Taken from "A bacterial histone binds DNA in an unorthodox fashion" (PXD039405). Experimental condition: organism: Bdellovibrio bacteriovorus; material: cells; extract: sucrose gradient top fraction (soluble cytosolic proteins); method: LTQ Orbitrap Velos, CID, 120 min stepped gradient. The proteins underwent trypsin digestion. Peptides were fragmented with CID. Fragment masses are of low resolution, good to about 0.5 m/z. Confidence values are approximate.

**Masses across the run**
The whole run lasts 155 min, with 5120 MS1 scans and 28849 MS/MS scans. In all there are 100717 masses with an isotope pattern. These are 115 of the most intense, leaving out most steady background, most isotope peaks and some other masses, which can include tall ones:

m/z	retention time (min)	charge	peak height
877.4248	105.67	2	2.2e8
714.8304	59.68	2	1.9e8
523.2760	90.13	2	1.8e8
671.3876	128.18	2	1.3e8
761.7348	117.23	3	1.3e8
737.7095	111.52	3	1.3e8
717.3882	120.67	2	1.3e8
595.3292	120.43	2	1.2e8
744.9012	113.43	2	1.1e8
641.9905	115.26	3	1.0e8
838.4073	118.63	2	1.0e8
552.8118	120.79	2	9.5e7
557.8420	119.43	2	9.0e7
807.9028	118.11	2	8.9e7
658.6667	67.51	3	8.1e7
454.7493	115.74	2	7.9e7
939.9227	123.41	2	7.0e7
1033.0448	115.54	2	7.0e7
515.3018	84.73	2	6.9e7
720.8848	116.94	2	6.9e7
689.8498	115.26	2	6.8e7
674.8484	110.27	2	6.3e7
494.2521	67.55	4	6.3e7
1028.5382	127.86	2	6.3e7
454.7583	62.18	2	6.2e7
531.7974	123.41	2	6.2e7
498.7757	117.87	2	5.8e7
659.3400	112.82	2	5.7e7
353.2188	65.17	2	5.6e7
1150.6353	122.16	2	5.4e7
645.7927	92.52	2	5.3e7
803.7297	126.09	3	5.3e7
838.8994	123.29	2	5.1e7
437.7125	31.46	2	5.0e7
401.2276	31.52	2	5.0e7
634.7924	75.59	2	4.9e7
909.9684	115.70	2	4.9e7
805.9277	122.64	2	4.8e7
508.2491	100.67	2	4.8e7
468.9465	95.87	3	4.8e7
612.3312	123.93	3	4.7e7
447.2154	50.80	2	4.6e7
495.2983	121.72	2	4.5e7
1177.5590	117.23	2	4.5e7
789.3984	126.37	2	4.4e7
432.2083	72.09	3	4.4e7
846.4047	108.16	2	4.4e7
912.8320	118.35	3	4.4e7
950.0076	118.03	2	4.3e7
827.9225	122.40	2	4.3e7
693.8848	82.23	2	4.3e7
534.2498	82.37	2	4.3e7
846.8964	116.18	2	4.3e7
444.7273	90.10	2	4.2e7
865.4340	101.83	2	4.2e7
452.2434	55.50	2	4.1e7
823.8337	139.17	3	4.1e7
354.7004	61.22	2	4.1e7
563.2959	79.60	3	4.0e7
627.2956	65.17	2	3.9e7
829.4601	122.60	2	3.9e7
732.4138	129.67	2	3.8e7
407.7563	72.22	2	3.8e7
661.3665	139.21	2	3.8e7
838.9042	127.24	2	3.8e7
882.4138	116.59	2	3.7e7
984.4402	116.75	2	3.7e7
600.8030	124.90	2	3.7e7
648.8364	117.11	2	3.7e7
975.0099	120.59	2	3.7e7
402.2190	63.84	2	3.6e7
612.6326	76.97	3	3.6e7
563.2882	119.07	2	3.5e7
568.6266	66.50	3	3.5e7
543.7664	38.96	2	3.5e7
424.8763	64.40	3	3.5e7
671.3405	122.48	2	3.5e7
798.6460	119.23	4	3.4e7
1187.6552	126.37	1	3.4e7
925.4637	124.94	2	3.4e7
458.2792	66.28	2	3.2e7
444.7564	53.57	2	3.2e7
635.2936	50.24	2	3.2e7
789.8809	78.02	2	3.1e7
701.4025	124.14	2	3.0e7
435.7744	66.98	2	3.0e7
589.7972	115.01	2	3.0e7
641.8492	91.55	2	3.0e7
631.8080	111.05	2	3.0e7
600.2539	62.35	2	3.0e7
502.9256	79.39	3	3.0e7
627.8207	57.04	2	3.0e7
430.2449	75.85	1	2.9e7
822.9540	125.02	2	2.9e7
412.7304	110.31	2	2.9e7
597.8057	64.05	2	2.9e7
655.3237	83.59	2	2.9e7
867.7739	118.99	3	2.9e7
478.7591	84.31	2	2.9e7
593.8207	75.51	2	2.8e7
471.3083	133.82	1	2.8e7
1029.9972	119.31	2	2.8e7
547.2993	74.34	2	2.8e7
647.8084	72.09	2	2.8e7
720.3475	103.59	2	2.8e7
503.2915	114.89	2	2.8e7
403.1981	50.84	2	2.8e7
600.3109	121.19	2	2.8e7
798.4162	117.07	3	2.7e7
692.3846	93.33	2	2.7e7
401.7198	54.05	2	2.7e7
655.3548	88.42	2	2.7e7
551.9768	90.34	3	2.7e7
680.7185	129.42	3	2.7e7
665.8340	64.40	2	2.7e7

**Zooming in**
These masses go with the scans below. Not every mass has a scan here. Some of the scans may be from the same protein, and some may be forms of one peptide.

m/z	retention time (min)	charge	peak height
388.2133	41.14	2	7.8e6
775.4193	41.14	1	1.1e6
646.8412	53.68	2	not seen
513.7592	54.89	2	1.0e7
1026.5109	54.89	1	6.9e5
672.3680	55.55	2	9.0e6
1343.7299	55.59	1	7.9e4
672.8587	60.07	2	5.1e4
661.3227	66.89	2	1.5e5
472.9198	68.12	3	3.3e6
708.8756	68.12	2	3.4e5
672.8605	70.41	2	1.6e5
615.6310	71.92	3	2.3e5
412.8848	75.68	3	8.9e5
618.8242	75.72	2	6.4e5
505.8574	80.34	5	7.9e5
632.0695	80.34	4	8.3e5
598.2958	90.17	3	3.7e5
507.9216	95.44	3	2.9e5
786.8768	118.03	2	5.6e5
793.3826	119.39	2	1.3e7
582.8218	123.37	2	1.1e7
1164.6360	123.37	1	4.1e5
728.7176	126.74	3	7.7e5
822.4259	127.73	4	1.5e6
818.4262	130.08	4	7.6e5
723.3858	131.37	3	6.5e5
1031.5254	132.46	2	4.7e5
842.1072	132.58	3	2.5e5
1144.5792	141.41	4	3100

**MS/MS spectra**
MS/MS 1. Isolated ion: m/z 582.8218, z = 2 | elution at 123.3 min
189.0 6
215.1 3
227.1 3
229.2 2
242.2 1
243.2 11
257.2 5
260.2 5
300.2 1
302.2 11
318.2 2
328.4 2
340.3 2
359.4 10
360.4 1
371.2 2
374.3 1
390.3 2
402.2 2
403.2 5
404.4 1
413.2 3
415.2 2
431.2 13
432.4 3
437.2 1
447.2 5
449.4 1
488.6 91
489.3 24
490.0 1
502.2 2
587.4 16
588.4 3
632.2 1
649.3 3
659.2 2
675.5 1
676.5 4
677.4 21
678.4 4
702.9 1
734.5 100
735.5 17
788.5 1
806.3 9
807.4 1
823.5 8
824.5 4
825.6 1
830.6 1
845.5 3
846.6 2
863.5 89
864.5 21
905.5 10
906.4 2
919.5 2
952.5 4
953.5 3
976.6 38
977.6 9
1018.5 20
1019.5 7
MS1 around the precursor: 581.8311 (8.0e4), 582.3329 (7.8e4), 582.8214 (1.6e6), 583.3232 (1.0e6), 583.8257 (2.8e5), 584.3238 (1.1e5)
Marked peaks:
* 189.0 = b2
* 243.2 = y2-17
* 260.2 = y2
* 302.2 = b3
* 359.4 = y3
* 360.4 = y3 M+1
* 403.2 = a4
* 413.2 = b4-18
* 431.2 = b4
* 488.6 = y8(2+)
* 587.4 = y5
* 588.4 = y5 M+1
* 649.3 = a6
* 677.4 = b6
* 678.4 = b6 M+1
* 734.5 = y6
* 735.5 = y6 M+1
* 806.3 = b7
* 807.4 = b7 M+1
* 845.5 = y7-18
* 863.5 = y7
* 864.5 = y7 M+1
* 905.5 = b8
* 906.4 = b8 M+1
* 976.6 = y8
* 977.6 = y8 M+1
* 1018.5 = b9
* 1019.5 = b9 M+1
Match: GMIEFVEVLK
Match confidence: near certain, 99%
Other candidates: nothing close
Source protein: Serine protein kinase (prkA, Q6MR70)

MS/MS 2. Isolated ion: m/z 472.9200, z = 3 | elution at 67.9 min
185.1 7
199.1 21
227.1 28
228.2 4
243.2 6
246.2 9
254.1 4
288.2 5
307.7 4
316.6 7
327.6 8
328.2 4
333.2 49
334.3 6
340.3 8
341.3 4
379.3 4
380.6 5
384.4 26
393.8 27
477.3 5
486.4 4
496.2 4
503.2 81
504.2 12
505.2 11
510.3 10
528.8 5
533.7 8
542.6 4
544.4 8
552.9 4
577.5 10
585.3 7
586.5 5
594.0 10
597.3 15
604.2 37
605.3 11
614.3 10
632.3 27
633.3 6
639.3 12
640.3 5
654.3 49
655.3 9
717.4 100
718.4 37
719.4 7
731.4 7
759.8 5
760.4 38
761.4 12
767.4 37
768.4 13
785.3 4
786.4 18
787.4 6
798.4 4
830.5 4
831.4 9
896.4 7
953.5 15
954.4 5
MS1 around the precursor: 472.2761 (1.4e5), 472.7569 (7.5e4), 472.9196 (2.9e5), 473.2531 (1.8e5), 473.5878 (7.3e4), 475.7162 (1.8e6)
Marked peaks:
* 246.2 = y2
* 316.6 = y6(2+)
* 327.6 = b6-18(2+)
* 333.2 = y3
* 384.4 = b7-18(2+)
* 503.2 = y5
* 504.2 = y5 M+1
* 533.7 = b10-18(2+)
* 544.4 = y10(2+)
* 577.5 = b11-18(2+)
* 594.0 = y11(2+)
* 597.3 = b5-18
* 614.3 = y6-18
* 632.3 = y6
* 633.3 = y6 M+1
* 654.3 = b6-18
* 655.3 = b6-18 M+1
* 767.4 = b7-18
* 768.4 = b7-18 M+1
* 785.3 = b7
* 896.4 = b8-18
* 953.5 = b9-18
* 954.4 = b9-18 M+1
Match: ETVREGLEGISAR
Match confidence: near certain, 99%
Other candidates: nothing close
Source protein: Serine protein kinase (prkA, Q6MR70)

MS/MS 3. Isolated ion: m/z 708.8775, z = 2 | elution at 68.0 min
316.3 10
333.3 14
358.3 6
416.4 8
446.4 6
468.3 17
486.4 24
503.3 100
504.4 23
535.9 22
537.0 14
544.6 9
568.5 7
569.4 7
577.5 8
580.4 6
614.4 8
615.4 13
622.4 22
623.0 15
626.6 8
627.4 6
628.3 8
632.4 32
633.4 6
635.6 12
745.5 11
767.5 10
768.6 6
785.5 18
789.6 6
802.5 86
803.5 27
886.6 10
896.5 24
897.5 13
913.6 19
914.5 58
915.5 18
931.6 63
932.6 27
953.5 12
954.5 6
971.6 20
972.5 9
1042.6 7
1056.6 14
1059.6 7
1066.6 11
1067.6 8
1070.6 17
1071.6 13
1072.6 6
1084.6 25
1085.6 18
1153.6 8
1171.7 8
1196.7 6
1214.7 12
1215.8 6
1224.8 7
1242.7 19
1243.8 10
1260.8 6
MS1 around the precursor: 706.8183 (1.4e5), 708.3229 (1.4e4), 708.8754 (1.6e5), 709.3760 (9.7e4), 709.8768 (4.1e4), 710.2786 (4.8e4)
The same neutral mass as scan 2, at another charge and at about the same time. Recurring here: that scan's b7, y3, y5, y6 and y10(2+).
Marked peaks:
* 333.3 = y3
* 446.4 = y4
* 468.3 = b4-18
* 486.4 = b4
* 503.3 = y5
* 504.4 = y5 M+1
* 544.6 = y10(2+)
* 614.4 = y6-18
* 615.4 = b5
* 632.4 = y6
* 633.4 = y6 M+1
* 745.5 = y7
* 767.5 = b7-18
* 785.5 = b7
* 802.5 = y8
* 803.5 = y8 M+1
* 886.6 = a8
* 896.5 = b8-18
* 913.6 = y9-18
* 914.5 = b8
* 915.5 = b8 M+1
* 931.6 = y9
* 932.6 = y9 M+1
* 953.5 = b9-18
* 971.6 = b9
* 972.5 = b9 M+1
* 1056.6 = a10
* 1066.6 = b10-18
* 1084.6 = b10
* 1085.6 = b10 M+1
* 1153.6 = b11-18
* 1171.7 = b11
* 1214.7 = a12
* 1224.8 = b12-18
* 1242.7 = b12
* 1243.8 = b12 M+1
Match: ETVREGLEGISAR
Match confidence: near certain, 99%
Other candidates: nothing close
Source protein: Serine protein kinase (prkA, Q6MR70)

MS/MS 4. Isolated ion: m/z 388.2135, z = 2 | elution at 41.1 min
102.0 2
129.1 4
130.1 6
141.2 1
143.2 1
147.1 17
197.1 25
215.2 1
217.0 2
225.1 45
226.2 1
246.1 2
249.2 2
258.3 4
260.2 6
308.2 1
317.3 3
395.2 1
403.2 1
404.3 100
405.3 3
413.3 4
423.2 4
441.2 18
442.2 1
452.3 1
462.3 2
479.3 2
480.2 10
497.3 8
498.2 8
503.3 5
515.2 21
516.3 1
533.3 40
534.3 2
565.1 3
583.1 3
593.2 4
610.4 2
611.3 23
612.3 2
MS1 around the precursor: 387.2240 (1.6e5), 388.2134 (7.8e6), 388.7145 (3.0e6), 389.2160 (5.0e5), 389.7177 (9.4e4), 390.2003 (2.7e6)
Marked peaks:
* 129.1 = y1-18
* 130.1 = y1-17
* 147.1 = y1
* 225.1 = b2-18
* 260.2 = y2
* 317.3 = y3
* 404.3 = y4
* 405.3 = y4 M+1
* 441.2 = b4-18
* 442.2 = b4-18 M+1
* 498.2 = b5-18
* 515.2 = y5-18
* 533.3 = y5
* 534.3 = y5 M+1
* 611.3 = b6-18
* 612.3 = b6-18 M+1
Match: ELESGLK
Match confidence: near certain, 99%
Other candidates: nothing close
Source protein: Serine protein kinase (prkA, Q6MR70)

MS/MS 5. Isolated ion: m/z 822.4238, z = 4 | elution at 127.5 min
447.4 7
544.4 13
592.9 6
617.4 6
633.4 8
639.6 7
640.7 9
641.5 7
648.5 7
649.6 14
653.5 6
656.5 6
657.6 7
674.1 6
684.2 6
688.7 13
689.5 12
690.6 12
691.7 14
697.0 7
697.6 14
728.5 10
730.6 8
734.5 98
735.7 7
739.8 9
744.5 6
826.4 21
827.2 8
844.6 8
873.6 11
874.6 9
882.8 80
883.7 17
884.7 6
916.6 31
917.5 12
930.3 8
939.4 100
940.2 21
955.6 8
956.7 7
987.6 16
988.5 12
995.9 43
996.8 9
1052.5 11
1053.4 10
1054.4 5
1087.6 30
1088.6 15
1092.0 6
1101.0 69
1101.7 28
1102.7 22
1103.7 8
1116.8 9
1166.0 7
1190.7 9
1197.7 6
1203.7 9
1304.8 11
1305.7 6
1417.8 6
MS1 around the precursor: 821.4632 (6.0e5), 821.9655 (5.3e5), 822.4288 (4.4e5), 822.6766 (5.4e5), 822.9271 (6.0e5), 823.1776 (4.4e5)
Marked peaks:
* 544.4 = b9(2+)
* 592.9 = b10(2+)
* 648.5 = y11(2+)
* 649.6 = b11(2+)
* 734.5 = y19(3+)
* 826.4 = y14(2+)
* 873.6 = y15-18(2+)
* 882.8 = y15(2+)
* 939.4 = y8
* 940.2 = y8 M+1
* 987.6 = b17-18(2+)
* 995.9 = y17(2+)
* 1052.5 = y18(2+)
* 1087.6 = b9
* 1088.6 = b9 M+1
* 1101.0 = y19(2+)
Match: VFHSPM[Oxidation]NEEPLLLIPEELRSTVYDSINK
Match confidence: very likely, 90%
Other candidates: nothing close
Source protein: Serine protein kinase (prkA, Q6MR70)

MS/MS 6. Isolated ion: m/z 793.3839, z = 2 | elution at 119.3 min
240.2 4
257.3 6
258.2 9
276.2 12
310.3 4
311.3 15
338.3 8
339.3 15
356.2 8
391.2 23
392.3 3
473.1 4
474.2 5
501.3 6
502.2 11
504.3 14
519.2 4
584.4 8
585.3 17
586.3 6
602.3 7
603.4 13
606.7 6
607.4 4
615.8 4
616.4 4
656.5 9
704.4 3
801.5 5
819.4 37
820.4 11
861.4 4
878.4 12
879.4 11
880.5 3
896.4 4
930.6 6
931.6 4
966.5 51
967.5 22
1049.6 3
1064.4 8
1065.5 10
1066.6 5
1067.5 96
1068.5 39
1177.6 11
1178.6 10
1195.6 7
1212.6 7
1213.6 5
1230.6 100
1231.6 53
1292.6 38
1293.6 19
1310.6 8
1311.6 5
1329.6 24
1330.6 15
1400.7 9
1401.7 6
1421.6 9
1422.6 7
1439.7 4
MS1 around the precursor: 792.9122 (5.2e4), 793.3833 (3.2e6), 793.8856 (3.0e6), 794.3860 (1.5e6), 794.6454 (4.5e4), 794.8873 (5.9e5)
Marked peaks:
* 240.2 = b3-17
* 257.3 = b3
* 258.2 = y2-18
* 276.2 = y2
* 338.3 = b4-18
* 339.3 = b4-17
* 356.2 = b4
* 391.2 = y3
* 392.3 = y3 M+1
* 501.3 = b5-18
* 502.2 = b5-17
* 504.3 = y4
* 519.2 = b5
* 602.3 = b6-18
* 603.4 = b6-17
* 615.8 = y9(2+)
* 656.5 = y10-18(2+)
* 801.5 = y6-18
* 819.4 = y6
* 820.4 = y6 M+1
* 878.4 = b8-18
* 896.4 = b8
* 966.5 = y7
* 967.5 = y7 M+1
* 1049.6 = y8-18
* 1064.4 = b9-18
* 1065.5 = b9-17
* 1066.6 = b9-17 M+1
* 1067.5 = y8
* 1068.5 = y8 M+1
* 1177.6 = b10-18
* 1195.6 = b10
* 1212.6 = y9-18
* 1230.6 = y9
* 1231.6 = y9 M+1
* 1292.6 = b11-18
* 1310.6 = b11
* 1329.6 = y10
* 1330.6 = y10 M+1
* 1400.7 = y11
* 1401.7 = y11 M+1
* 1421.6 = b12-18
Match: QGAVYTFEWIDEK
Match confidence: near certain, 99%
Other candidates: nothing close
Source protein: Serine protein kinase (prkA, Q6MR70)

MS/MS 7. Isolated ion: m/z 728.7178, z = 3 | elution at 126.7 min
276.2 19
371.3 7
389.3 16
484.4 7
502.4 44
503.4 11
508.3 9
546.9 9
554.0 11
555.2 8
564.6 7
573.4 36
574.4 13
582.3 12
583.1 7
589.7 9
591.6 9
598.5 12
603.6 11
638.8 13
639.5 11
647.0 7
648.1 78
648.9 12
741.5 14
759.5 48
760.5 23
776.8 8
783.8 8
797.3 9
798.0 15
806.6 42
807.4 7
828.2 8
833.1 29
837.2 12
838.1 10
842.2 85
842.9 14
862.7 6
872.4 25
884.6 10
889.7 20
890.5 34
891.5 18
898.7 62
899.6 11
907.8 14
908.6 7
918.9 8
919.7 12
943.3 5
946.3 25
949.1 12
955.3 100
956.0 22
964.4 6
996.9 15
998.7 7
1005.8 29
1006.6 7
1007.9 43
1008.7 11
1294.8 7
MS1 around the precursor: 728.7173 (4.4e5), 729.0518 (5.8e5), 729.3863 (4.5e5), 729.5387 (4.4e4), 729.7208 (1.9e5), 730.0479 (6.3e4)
Marked peaks:
* 276.2 = y2
* 389.3 = y3
* 484.4 = y4-18
* 502.4 = y4
* 573.4 = y5
* 574.4 = y5 M+1
* 648.1 = b13(2+)
* 741.5 = y6-18
* 759.5 = y6
* 760.5 = y6 M+1
* 806.6 = b15(2+)
* 833.1 = b16-18(2+)
* 842.2 = b16(2+)
* 889.7 = b17-18(2+)
* 890.5 = y7
* 891.5 = y7 M+1
* 898.7 = b17(2+)
* 907.8 = y16(2+)
* 955.3 = b18(2+)
* 964.4 = y17(2+)
* 998.7 = y18-18(2+)
* 1005.8 = b19(2+)
* 1007.9 = y18(2+)
* 1294.8 = b13
Match: GLSIAPHTVEM[Oxidation]AAMWAILTR
Match confidence: toss-up, 50%
Other candidates: GISIAPHTVEM[Oxidation]AAMWAILTR - toss-up, 50%
Source protein: Serine protein kinase (prkA, Q6MR70)

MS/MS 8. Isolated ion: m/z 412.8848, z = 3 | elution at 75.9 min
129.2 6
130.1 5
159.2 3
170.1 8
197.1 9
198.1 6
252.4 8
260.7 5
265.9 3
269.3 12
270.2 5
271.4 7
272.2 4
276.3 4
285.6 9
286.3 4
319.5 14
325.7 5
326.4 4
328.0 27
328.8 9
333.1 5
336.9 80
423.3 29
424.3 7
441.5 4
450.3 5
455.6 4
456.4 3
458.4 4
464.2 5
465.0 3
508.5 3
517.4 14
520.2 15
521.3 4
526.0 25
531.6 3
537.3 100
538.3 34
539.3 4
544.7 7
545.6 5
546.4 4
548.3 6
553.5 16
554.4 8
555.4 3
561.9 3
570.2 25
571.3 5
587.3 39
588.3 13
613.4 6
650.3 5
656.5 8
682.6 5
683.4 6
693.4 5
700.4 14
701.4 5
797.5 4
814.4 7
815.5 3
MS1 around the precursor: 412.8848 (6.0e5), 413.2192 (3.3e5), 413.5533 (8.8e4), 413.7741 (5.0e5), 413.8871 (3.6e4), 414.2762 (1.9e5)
Marked peaks:
* 129.2 = y1-18
* 269.3 = y4(2+)
* 325.7 = y5(2+)
* 423.3 = y3
* 424.3 = y3 M+1
* 458.4 = b3
* 526.0 = y8(2+)
* 537.3 = y4
* 538.3 = y4 M+1
* 570.2 = b4-17
* 571.3 = b4-17 M+1
* 587.3 = b4
* 588.3 = b4 M+1
* 650.3 = y5
* 700.4 = b5
* 701.4 = b5 M+1
* 814.4 = b6
* 815.5 = b6 M+1
Match: WRDEINIYK
Match confidence: near certain, 99%
Other candidates: nothing close
Source protein: Serine protein kinase (prkA, Q6MR70)

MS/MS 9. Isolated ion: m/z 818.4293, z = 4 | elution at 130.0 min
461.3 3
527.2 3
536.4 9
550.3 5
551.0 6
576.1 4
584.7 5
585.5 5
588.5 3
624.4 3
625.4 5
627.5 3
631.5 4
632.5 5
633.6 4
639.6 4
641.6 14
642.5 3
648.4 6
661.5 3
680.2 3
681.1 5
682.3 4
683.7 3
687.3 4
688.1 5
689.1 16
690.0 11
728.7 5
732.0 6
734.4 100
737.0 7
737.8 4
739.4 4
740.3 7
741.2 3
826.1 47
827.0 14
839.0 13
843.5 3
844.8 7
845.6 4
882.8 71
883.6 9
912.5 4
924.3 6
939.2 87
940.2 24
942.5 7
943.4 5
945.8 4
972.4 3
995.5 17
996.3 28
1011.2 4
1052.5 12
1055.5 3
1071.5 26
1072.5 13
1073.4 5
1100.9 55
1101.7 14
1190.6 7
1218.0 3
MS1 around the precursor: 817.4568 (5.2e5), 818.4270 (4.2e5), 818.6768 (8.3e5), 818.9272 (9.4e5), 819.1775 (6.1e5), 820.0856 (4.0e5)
Against scan 5, this peptide measures about 15.98 Da lighter. Recurring here: scan 5's y14(2+), y15(2+), y17(2+), y19(2+) and y19(3+). Moved by the same mass, divided by the ion's charge: that scan's b9 to 1071.5, b9(2+) to 536.4, b11(2+) to 641.6.
Marked peaks:
* 461.3 = y4
* 536.4 = b9(2+)
* 550.3 = b5-18
* 641.6 = b11(2+)
* 734.4 = y19(3+)
* 739.4 = y6
* 826.1 = y14(2+)
* 882.8 = y15(2+)
* 939.2 = y16(2+)
* 942.5 = b8
* 943.4 = b8 M+1
* 995.5 = y17(2+)
* 1071.5 = b9
* 1072.5 = b9 M+1
* 1100.9 = y19(2+)
Match: VFHSPMNEEPLLLIPEELRSTVYDSINK
Match confidence: very likely, 90%
Other candidates: nothing close
Source protein: Serine protein kinase (prkA, Q6MR70)

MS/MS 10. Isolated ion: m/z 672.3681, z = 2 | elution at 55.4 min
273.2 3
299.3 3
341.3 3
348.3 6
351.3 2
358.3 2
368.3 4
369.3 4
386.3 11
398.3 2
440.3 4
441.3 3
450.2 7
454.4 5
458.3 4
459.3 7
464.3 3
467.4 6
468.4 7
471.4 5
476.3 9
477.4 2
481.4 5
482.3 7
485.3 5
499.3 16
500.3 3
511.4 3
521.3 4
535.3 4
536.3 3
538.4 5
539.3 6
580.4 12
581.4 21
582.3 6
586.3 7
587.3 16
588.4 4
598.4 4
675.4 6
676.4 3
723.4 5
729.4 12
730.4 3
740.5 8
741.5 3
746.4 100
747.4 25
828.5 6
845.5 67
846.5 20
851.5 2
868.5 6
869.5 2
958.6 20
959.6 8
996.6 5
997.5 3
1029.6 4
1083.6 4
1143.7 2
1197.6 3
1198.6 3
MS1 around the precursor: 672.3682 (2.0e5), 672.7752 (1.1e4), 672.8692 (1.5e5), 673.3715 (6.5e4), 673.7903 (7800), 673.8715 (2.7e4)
Marked peaks:
* 348.3 = y3
* 358.3 = a4
* 368.3 = b4-18
* 369.3 = b4-17
* 386.3 = b4
* 458.3 = y4-18
* 459.3 = y4-17
* 471.4 = a5
* 476.3 = y4
* 477.4 = y4 M+1
* 481.4 = b5-18
* 482.3 = b5-17
* 499.3 = b5
* 500.3 = b5 M+1
* 580.4 = b6-18
* 581.4 = b6-17
* 582.3 = b6-17 M+1
* 586.3 = y5-18
* 587.3 = y5-17
* 588.4 = y5-17 M+1
* 598.4 = b6
* 675.4 = y6
* 676.4 = y6 M+1
* 723.4 = b8-17
* 729.4 = y7-17
* 730.4 = y7-17 M+1
* 740.5 = b8
* 741.5 = b8 M+1
* 746.4 = y7
* 747.4 = y7 M+1
* 828.5 = y8-17
* 845.5 = y8
* 846.5 = y8 M+1
* 851.5 = b9-17
* 868.5 = b9
* 869.5 = b9 M+1
* 958.6 = y9
* 959.6 = y9 M+1
* 996.6 = b10
* 997.5 = b10 M+1
* 1029.6 = y10
* 1083.6 = b11
* 1143.7 = y11
* 1197.6 = b12
* 1198.6 = b12 M+1
Match: LSNALVAAQQSNK
Match confidence: near certain, 99%
Other candidates: nothing close
Source protein: Serine protein kinase (prkA, Q6MR70)

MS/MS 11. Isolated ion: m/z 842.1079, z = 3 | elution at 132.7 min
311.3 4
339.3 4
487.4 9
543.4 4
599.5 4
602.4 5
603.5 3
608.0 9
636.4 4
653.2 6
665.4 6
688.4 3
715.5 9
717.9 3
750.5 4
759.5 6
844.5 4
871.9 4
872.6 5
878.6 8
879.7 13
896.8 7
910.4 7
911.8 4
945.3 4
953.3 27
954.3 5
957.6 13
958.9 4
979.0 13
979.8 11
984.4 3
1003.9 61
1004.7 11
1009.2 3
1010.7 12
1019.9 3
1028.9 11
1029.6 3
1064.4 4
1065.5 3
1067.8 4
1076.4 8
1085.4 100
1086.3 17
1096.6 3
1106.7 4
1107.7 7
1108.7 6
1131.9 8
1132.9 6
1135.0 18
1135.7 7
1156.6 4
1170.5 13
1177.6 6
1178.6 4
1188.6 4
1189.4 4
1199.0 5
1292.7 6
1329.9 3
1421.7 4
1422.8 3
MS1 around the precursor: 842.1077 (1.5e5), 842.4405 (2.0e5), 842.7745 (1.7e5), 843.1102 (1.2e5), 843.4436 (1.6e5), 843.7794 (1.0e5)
Marked peaks:
* 339.3 = b4-17
* 487.4 = y5
* 543.4 = y10(2+)
* 602.4 = y6
* 608.0 = y11(2+)
* 665.4 = y12(2+)
* 715.5 = y7
* 844.5 = y8
* 878.6 = b8-18
* 879.7 = y15(2+)
* 953.3 = y16(2+) or b16-18(2+)
* 957.6 = y9
* 1003.9 = y17(2+)
* 1010.7 = b17-18(2+)
* 1067.8 = y10-18
* 1076.4 = y18-18(2+)
* 1085.4 = y18(2+)
* 1135.0 = y19(2+)
* 1170.5 = y20(2+)
* 1177.6 = b10-18
* 1292.7 = b11-18
* 1329.9 = y12
* 1421.7 = b12-18
* 1422.8 = b12-18 M+1
Match: QGAVYTFEWIDEKLELDGLLGK
Match confidence: near certain, 99%
Other candidates: nothing close
Source protein: Serine protein kinase (prkA, Q6MR70)

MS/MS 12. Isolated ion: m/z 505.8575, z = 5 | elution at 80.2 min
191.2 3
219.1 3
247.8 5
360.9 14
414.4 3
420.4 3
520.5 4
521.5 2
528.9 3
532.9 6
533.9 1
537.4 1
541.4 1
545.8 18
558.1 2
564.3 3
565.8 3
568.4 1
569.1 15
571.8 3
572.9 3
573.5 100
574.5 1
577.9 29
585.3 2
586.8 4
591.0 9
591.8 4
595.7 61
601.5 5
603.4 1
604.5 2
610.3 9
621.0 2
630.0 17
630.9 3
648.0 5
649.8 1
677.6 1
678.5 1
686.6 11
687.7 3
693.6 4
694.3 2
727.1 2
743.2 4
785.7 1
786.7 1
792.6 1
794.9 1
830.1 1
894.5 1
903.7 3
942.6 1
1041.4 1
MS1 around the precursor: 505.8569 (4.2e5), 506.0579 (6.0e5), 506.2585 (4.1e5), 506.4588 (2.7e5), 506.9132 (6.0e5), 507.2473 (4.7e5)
Marked peaks:
* 191.2 = a2
* 219.1 = b2
* 247.8 = y3(2+)
* 360.9 = y5(2+)
* 532.9 = y8(2+)
* 569.1 = b10-18(2+)
* 571.8 = y14(3+)
* 577.9 = b10(2+)
* 601.5 = y9(2+)
* 610.3 = y15(3+)
* 630.0 = y10(2+)
* 686.6 = y11(2+)
* 693.6 = y17(3+)
* 903.7 = b16(2+)
Match: FAQTHIDEVIIGHTNEPEYRR
Match confidence: near certain, 99%
Other candidates: nothing close
Source protein: Serine protein kinase (prkA, Q6MR70)

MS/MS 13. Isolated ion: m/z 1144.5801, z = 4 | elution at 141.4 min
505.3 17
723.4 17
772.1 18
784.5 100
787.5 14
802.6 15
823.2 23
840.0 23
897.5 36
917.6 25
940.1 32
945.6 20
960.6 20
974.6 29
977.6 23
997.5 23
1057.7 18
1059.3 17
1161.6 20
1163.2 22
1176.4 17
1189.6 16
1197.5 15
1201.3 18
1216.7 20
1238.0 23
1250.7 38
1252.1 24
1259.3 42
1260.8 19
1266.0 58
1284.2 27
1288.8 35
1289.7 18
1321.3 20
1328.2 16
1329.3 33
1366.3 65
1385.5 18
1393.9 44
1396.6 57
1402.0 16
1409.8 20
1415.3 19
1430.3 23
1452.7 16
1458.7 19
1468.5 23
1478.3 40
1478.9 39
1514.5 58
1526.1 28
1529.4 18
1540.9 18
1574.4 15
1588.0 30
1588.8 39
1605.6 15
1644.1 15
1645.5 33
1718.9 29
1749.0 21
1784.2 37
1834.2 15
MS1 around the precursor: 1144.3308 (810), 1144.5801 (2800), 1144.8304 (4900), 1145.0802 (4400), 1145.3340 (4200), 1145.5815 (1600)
Marked peaks:
* 784.5 = y7
* 897.5 = y8
* 917.6 = y16(2+)
* 1216.7 = y32(3+)
* 1250.7 = b22(2+)
* 1288.8 = y11
* 1289.7 = y11 M+1
* 1396.6 = y24(2+)
* 1402.0 = y12
* 1478.3 = b26(2+)
* 1644.1 = b29(2+)
* 1718.9 = y15
* 1834.2 = y16
Match: AFNFDGEFNVANRGMIEFVEVLKLDVAFLYDLLGASQEHR at M+1
Match confidence: likely, 75%
Other candidates: nothing close
Source protein: Serine protein kinase (prkA, Q6MR70), if the peptide is right

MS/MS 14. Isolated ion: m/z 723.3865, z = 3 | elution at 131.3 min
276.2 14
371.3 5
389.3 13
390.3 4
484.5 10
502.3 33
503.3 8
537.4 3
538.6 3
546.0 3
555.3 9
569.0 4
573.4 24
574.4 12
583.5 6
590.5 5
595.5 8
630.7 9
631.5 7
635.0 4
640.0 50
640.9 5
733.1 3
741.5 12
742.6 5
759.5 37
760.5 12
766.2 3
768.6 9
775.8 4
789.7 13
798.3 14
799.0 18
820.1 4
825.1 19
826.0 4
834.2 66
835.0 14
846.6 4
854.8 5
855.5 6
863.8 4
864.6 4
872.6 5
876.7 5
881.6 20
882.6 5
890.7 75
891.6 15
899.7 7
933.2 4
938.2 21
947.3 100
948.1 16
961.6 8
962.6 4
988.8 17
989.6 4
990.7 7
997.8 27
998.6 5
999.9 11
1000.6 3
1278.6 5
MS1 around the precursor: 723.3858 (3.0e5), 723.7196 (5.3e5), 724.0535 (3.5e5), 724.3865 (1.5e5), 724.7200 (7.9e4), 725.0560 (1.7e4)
Marked peaks:
* 276.2 = y2
* 389.3 = y3
* 390.3 = y3 M+1
* 502.3 = y4
* 555.3 = y5-18
* 569.0 = b11(2+)
* 573.4 = y5
* 574.4 = y5 M+1
* 640.0 = b13(2+)
* 741.5 = y6-18
* 742.6 = y6-18 M+1
* 759.5 = y6
* 760.5 = y6 M+1
* 789.7 = b15-18(2+)
* 798.3 = b15(2+)
* 825.1 = b16-18(2+)
* 834.2 = b16(2+)
* 872.6 = y7-18
* 881.6 = b17-18(2+)
* 890.7 = b17(2+) or y7
* 899.7 = y16(2+)
* 938.2 = b18-18(2+)
* 947.3 = b18(2+)
* 961.6 = y8
* 962.6 = y8 M+1
* 988.8 = b19-18(2+)
* 997.8 = b19(2+)
* 999.9 = y18(2+)
* 1278.6 = b13
Match: GLSIAPHTVEMAAMWAILTR
Match confidence: toss-up, 50%
Other candidates: GISIAPHTVEMAAMWAILTR - toss-up, 50%
Source protein: Serine protein kinase (prkA, Q6MR70)

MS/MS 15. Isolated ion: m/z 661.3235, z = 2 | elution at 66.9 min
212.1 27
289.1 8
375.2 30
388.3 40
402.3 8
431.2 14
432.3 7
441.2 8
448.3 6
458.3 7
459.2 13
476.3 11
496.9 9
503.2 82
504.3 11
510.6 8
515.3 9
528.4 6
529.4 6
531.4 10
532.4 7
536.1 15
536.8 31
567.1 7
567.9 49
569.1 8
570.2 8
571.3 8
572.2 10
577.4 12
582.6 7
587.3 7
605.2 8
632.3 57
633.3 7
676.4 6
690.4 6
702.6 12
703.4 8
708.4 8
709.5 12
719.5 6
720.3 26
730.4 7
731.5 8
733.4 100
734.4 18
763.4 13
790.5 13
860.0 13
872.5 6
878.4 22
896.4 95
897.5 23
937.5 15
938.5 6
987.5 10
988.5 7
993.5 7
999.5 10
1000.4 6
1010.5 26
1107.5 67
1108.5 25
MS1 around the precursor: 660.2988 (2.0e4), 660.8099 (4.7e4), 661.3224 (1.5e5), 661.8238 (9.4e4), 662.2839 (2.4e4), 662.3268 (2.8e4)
Marked peaks:
* 388.3 = y3
* 496.9 = y8-18(2+)
* 503.2 = y4
* 504.3 = y4 M+1
* 572.2 = b5-17
* 632.3 = y5
* 633.3 = y5 M+1
* 690.4 = b6
* 733.4 = y6
* 734.4 = y6 M+1
* 878.4 = y7-18
* 896.4 = y7
* 897.5 = y7 M+1
* 993.5 = y8-17
* 1010.5 = y8
* 1107.5 = y9
* 1108.5 = y9 M+1
Match: TLPNYTEDNVR
Match confidence: near certain, 99%
Other candidates: nothing close
Source protein: Serine protein kinase (prkA, Q6MR70)

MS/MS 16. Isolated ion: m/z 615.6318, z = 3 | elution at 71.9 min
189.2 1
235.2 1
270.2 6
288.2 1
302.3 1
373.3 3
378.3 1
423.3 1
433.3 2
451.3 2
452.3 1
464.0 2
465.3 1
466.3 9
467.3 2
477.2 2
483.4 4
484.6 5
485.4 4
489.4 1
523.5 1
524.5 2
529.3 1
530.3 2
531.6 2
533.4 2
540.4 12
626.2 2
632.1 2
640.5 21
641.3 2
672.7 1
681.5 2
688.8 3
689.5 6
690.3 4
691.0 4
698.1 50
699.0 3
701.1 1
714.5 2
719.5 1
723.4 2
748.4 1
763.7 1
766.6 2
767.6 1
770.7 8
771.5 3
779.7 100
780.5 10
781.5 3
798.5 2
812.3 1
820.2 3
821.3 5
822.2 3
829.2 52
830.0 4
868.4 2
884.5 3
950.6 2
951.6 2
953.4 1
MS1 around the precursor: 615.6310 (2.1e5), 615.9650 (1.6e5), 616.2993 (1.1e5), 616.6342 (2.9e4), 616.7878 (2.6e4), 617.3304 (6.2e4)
Marked peaks:
* 270.2 = b3-18
* 451.3 = b4
* 466.3 = y4
* 467.3 = y4 M+1
* 483.4 = y8(2+)
* 540.4 = y9(2+)
* 640.5 = y11(2+)
* 698.1 = y12(2+)
* 723.4 = y6
* 770.7 = y13-18(2+) or y13-17(2+)
* 779.7 = y13(2+)
* 829.2 = y14(2+)
Match: STVYDSINK[Carbamidomethyl]GQEGSFR
Match confidence: very likely, 85%
Other candidates: nothing close
Source protein: Serine protein kinase (prkA, Q6MR70)

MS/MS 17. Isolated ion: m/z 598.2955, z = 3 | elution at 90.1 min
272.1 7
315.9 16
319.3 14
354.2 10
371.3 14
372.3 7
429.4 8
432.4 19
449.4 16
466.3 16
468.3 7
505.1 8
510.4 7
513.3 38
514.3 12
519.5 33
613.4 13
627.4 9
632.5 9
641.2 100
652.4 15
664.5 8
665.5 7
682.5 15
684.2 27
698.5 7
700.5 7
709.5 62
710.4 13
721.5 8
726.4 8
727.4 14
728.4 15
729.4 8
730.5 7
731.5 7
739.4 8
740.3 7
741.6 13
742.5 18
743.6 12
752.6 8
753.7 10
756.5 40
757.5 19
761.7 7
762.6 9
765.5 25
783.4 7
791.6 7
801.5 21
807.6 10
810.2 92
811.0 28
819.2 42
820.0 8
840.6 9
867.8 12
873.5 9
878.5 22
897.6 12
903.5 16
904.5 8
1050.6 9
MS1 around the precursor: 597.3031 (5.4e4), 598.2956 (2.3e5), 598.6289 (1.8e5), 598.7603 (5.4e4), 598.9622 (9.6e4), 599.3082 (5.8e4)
Marked peaks:
* 272.1 = y2-18
* 315.9 = y5(2+)
* 429.4 = y3-17
* 510.4 = y8-18(2+)
* 513.3 = b4
* 514.3 = b4 M+1
* 519.5 = y8(2+)
* 613.4 = y5-17
* 627.4 = b5
* 641.2 = y10(2+)
* 698.5 = y11(2+)
* 728.4 = a6
* 739.4 = b6-17
* 742.5 = y6-17
* 752.6 = b12(2+)
* 756.5 = b6
* 757.5 = b6 M+1
* 762.6 = y12(2+)
* 810.2 = b13(2+)
* 819.2 = y13(2+)
* 903.5 = b7
* 904.5 = b7 M+1
Match: RLQDNEFMEALRDR
Match confidence: near certain, 99%
Other candidates: nothing close
Source protein: Serine protein kinase (prkA, Q6MR70)

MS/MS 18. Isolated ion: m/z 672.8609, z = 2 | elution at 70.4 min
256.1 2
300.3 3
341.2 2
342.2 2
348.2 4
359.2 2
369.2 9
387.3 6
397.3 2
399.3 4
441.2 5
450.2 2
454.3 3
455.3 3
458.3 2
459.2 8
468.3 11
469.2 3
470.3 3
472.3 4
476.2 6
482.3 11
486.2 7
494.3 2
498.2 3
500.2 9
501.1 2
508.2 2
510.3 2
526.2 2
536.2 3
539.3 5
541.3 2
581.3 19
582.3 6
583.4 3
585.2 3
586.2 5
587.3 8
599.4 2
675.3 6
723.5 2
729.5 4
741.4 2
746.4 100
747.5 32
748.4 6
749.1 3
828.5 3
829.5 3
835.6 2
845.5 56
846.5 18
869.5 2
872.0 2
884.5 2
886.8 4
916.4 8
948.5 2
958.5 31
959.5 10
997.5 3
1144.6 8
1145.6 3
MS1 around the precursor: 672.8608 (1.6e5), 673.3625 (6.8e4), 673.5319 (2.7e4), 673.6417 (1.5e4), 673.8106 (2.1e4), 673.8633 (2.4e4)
Compared with scan 10, the neutral mass is about 0.99 Da heavier. Shared peaks include that scan's y3, y4, y6, y7, y8 and y9.
Marked peaks:
* 348.2 = y3
* 359.2 = a4
* 369.2 = b4-18
* 387.3 = b4
* 458.3 = y4-18
* 459.2 = y4-17
* 472.3 = a5
* 476.2 = y4
* 482.3 = b5-18
* 500.2 = b5
* 501.1 = b5 M+1
* 581.3 = b6-18
* 587.3 = y5-17
* 599.4 = b6
* 675.3 = y6
* 741.4 = b8
* 746.4 = y7
* 747.5 = y7 M+1
* 828.5 = y8-17
* 845.5 = y8
* 846.5 = y8 M+1
* 869.5 = b9
* 958.5 = y9
* 959.5 = y9 M+1
* 997.5 = b10
* 1144.6 = y11
* 1145.6 = y11 M+1
Match: LSN[Deamidated]ALVAAQQSNK
Match confidence: very likely, 95%
Other candidates: nothing close
Source protein: Serine protein kinase (prkA, Q6MR70)

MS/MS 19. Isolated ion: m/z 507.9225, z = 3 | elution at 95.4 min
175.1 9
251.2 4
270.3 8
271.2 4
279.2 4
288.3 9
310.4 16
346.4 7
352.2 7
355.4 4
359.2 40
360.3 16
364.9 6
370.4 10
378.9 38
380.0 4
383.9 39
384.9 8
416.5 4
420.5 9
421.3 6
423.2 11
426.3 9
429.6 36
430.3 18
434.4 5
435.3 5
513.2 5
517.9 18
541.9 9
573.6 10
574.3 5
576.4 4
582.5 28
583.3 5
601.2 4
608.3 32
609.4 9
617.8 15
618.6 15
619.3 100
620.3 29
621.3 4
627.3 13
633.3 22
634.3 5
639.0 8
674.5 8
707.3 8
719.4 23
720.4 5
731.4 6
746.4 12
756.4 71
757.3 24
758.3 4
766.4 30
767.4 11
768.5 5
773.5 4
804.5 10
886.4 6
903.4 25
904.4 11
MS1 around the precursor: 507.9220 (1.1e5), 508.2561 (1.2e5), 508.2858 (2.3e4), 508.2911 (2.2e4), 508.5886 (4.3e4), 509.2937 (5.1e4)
Relative to scan 17, the neutral mass is about 271.12 Da lighter. The peaks in common include scan 17's b4, b6 and b7. Moved by the same mass, divided by the ion's charge: that scan's y8(2+) to 383.9 (y6(2+) here).
Marked peaks:
* 175.1 = y1
* 288.3 = y2
* 310.4 = y5(2+)
* 359.2 = y3
* 378.9 = b6(2+)
* 383.9 = y6(2+)
* 513.2 = b4
* 517.9 = b8(2+)
* 582.5 = b9(2+)
* 601.2 = y5-18
* 617.8 = b10(2+) or y10-18(2+)
* 619.3 = y5
* 620.3 = y5 M+1
* 627.3 = b5 or y10(2+)
* 674.5 = b11(2+) or y11-18(2+)
* 756.4 = b6
* 757.3 = b6 M+1
* 766.4 = y6
* 767.4 = y6 M+1
* 886.4 = b7-17
* 903.4 = b7
* 904.4 = b7 M+1
Match: RLQDNEFMEALR
Match confidence: near certain, 99%
Other candidates: nothing close
Source protein: Serine protein kinase (prkA, Q6MR70)

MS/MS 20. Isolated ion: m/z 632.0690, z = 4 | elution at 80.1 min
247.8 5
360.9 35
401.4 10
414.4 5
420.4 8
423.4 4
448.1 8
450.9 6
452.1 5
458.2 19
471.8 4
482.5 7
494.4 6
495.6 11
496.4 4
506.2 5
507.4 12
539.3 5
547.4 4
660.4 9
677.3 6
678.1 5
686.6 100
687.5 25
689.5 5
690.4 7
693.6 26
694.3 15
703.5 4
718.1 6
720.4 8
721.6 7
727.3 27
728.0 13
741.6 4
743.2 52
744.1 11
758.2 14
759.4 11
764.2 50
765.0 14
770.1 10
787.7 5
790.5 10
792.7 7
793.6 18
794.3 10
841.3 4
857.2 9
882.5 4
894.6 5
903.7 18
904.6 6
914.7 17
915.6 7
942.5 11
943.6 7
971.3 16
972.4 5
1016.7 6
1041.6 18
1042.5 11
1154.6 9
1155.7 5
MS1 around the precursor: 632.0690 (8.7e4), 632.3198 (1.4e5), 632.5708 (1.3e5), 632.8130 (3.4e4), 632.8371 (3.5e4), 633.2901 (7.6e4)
The same neutral mass as scan 12, in a different charge state and at about the same time. Shared peaks include that scan's b16(2+), y3(2+), y5(2+), y11(2+) and y17(3+).
Marked peaks:
* 247.8 = y3(2+)
* 360.9 = y5(2+)
* 448.1 = b4
* 458.2 = y11(3+)
* 471.8 = b8(2+)
* 494.4 = y3
* 495.6 = y12(3+)
* 686.6 = y11(2+)
* 693.6 = y17(3+)
* 720.4 = y5
* 727.3 = y18(3+)
* 743.2 = y12(2+)
* 770.1 = y19(3+)
* 792.7 = y13(2+)
* 793.6 = y20(3+)
* 857.2 = y14(2+)
* 903.7 = b16(2+)
* 914.7 = y15(2+)
* 942.5 = b8
* 943.6 = b8 M+1
* 971.3 = y16(2+)
* 1016.7 = b18(2+)
* 1041.6 = b9
* 1042.5 = b9 M+1
* 1154.6 = b10
* 1155.7 = b10 M+1
Match: FAQTHIDEVIIGHTNEPEYRR
Match confidence: near certain, 99%
Other candidates: nothing close
Source protein: Serine protein kinase (prkA, Q6MR70)

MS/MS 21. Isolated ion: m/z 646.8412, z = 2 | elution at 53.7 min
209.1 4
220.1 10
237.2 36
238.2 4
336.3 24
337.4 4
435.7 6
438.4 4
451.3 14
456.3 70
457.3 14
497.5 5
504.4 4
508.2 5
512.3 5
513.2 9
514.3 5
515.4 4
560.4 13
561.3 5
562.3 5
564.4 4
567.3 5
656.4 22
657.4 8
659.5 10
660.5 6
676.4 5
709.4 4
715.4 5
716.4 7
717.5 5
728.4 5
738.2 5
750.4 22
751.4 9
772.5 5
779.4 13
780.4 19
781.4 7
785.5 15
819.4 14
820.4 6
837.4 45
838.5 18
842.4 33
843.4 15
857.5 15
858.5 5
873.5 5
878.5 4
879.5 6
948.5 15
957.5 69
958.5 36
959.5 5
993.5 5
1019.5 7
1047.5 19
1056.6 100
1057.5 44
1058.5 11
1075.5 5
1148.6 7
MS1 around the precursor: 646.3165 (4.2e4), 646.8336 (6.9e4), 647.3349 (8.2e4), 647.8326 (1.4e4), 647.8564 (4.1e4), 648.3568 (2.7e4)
Marked peaks:
* 209.1 = a2
* 237.2 = b2
* 336.3 = b3
* 438.4 = y4-18
* 451.3 = b4
* 456.3 = y4
* 457.3 = y4 M+1
* 508.2 = b5
* 656.4 = y6
* 657.4 = y6 M+1
* 750.4 = b7
* 751.4 = b7 M+1
* 785.5 = y7
* 819.4 = b8-18
* 820.4 = b8-18 M+1
* 837.4 = b8
* 838.5 = b8 M+1
* 842.4 = y8
* 843.4 = y8 M+1
* 957.5 = y9
* 958.5 = y9 M+1
* 1056.6 = y10
* 1057.5 = y10 M+1
Match: VHVDGELSPPSR
Match confidence: very likely, 90%
Other candidates: nothing close
Source protein: Serine protein kinase (prkA, Q6MR70)

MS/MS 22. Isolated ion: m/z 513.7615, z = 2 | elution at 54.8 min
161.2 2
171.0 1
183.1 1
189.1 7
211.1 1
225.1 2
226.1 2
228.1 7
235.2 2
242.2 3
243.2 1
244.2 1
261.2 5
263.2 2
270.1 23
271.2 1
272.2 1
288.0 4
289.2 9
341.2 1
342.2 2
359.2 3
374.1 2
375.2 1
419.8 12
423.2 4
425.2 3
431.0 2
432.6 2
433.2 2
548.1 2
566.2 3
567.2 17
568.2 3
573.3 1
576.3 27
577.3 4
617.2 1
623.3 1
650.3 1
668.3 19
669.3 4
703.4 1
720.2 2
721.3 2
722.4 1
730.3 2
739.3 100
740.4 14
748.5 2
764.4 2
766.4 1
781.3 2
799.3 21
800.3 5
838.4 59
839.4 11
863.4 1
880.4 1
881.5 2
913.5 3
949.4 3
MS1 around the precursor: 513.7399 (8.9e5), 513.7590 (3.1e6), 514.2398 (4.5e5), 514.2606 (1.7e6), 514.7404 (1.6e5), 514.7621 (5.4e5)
Marked peaks:
* 189.1 = b2
* 261.2 = y2
* 270.1 = b3-18
* 288.0 = b3
* 419.8 = y7(2+)
* 423.2 = a4
* 433.2 = b4-18
* 566.2 = b5
* 576.3 = y5
* 577.3 = y5 M+1
* 721.3 = y6-18
* 739.3 = y6
* 740.4 = y6 M+1
* 838.4 = y7
* 839.4 = y7 M+1
Match: STVYDSINK
Match confidence: near certain, 99%
Other candidates: nothing close
Source protein: Serine protein kinase (prkA, Q6MR70)

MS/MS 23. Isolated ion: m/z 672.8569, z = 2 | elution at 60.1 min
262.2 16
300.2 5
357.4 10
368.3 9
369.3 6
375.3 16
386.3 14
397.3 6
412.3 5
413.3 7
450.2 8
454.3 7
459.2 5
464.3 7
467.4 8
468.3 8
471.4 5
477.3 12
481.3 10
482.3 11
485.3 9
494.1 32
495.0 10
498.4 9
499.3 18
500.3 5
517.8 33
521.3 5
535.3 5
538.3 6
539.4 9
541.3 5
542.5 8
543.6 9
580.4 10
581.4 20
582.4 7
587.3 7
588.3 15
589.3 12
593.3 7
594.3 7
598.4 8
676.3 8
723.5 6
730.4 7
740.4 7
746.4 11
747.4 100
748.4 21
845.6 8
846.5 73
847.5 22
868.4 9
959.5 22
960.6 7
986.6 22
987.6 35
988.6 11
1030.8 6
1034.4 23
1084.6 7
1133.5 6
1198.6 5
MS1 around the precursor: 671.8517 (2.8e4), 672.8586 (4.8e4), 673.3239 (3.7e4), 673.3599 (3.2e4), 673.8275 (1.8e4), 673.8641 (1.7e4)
Compared with scan 10, the neutral mass is about 0.98 Da heavier. Shared peaks include that scan's b4, b5, b6, b8 and b9.
Marked peaks:
* 262.2 = y2
* 368.3 = b4-18
* 386.3 = b4
* 459.2 = y4-18
* 471.4 = a5
* 477.3 = y4
* 481.3 = b5-18
* 482.3 = b5-17
* 499.3 = b5
* 500.3 = b5 M+1
* 580.4 = b6-18
* 581.4 = b6-17
* 582.4 = b6-17 M+1
* 587.3 = y5-18
* 588.3 = y5-17
* 598.4 = b6
* 676.3 = y6
* 723.5 = b8-17
* 730.4 = y7-17
* 740.4 = b8
* 747.4 = y7
* 748.4 = y7 M+1
* 846.5 = y8
* 847.5 = y8 M+1
* 868.4 = b9
* 959.5 = y9
* 960.6 = y9 M+1
* 1198.6 = b12
Match: LSNALVAAQQSN[Deamidated]K
Match confidence: likely, 75%
Other candidates: LSNALVAAQQ[Deamidated]SNK - long shot, 20%
Source protein: Serine protein kinase (prkA, Q6MR70)

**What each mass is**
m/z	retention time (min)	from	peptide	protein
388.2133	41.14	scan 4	ELESGLK	prkA
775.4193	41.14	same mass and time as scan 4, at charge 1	ELESGLK	prkA
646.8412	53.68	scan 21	VHVDGELSPPSR	prkA
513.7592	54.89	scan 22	STVYDSINK	prkA
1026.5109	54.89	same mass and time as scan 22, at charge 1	STVYDSINK	prkA
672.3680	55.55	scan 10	LSNALVAAQQSNK	prkA
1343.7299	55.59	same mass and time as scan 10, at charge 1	LSNALVAAQQSNK	prkA
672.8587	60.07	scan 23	LSNALVAAQQSN[Deamidated]K (site uncertain)	prkA
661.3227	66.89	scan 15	TLPNYTEDNVR	prkA
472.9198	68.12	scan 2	ETVREGLEGISAR	prkA
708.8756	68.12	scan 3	ETVREGLEGISAR	prkA
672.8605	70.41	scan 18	LSN[Deamidated]ALVAAQQSNK	prkA
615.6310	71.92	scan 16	STVYDSINK[Carbamidomethyl]GQEGSFR	prkA
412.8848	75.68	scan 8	WRDEINIYK	prkA
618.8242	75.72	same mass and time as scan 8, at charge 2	WRDEINIYK	prkA
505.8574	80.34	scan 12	FAQTHIDEVIIGHTNEPEYRR	prkA
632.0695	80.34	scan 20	FAQTHIDEVIIGHTNEPEYRR	prkA
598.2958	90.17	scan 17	RLQDNEFMEALRDR	prkA
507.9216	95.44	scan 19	RLQDNEFMEALR	prkA
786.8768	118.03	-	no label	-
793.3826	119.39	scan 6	QGAVYTFEWIDEK	prkA
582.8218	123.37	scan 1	GMIEFVEVLK	prkA
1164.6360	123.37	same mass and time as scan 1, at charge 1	GMIEFVEVLK	prkA
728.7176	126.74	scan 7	GLSIAPHTVEM[Oxidation]AAMWAILTR (I or L uncertain)	prkA
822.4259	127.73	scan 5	VFHSPM[Oxidation]NEEPLLLIPEELRSTVYDSINK	prkA
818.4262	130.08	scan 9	VFHSPMNEEPLLLIPEELRSTVYDSINK	prkA
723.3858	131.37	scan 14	GLSIAPHTVEMAAMWAILTR (I or L uncertain)	prkA
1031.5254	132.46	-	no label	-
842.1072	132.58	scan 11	QGAVYTFEWIDEKLELDGLLGK	prkA
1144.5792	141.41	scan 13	AFNFDGEFNVANRGMIEFVEVLKLDVAFLYDLLGASQEHR at M+1 (uncertain)	prkA, if the peptide is right

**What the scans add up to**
- Scans 1, 2, 3, 4, 5, 6, 7, 8, 9, 10, 11, 12, 14, 15, 16, 17, 18, 19, 20, 21, 22 and 23: 16 peptides of Serine protein kinase (prkA, Q6MR70). These scans cover residues 143-164, 168-214, 299-308, 331-364, 376-384, 394-413, 435-445, 450-462, 468-480 and 491-497 of its 691 residues. Scan 13 may belong here too.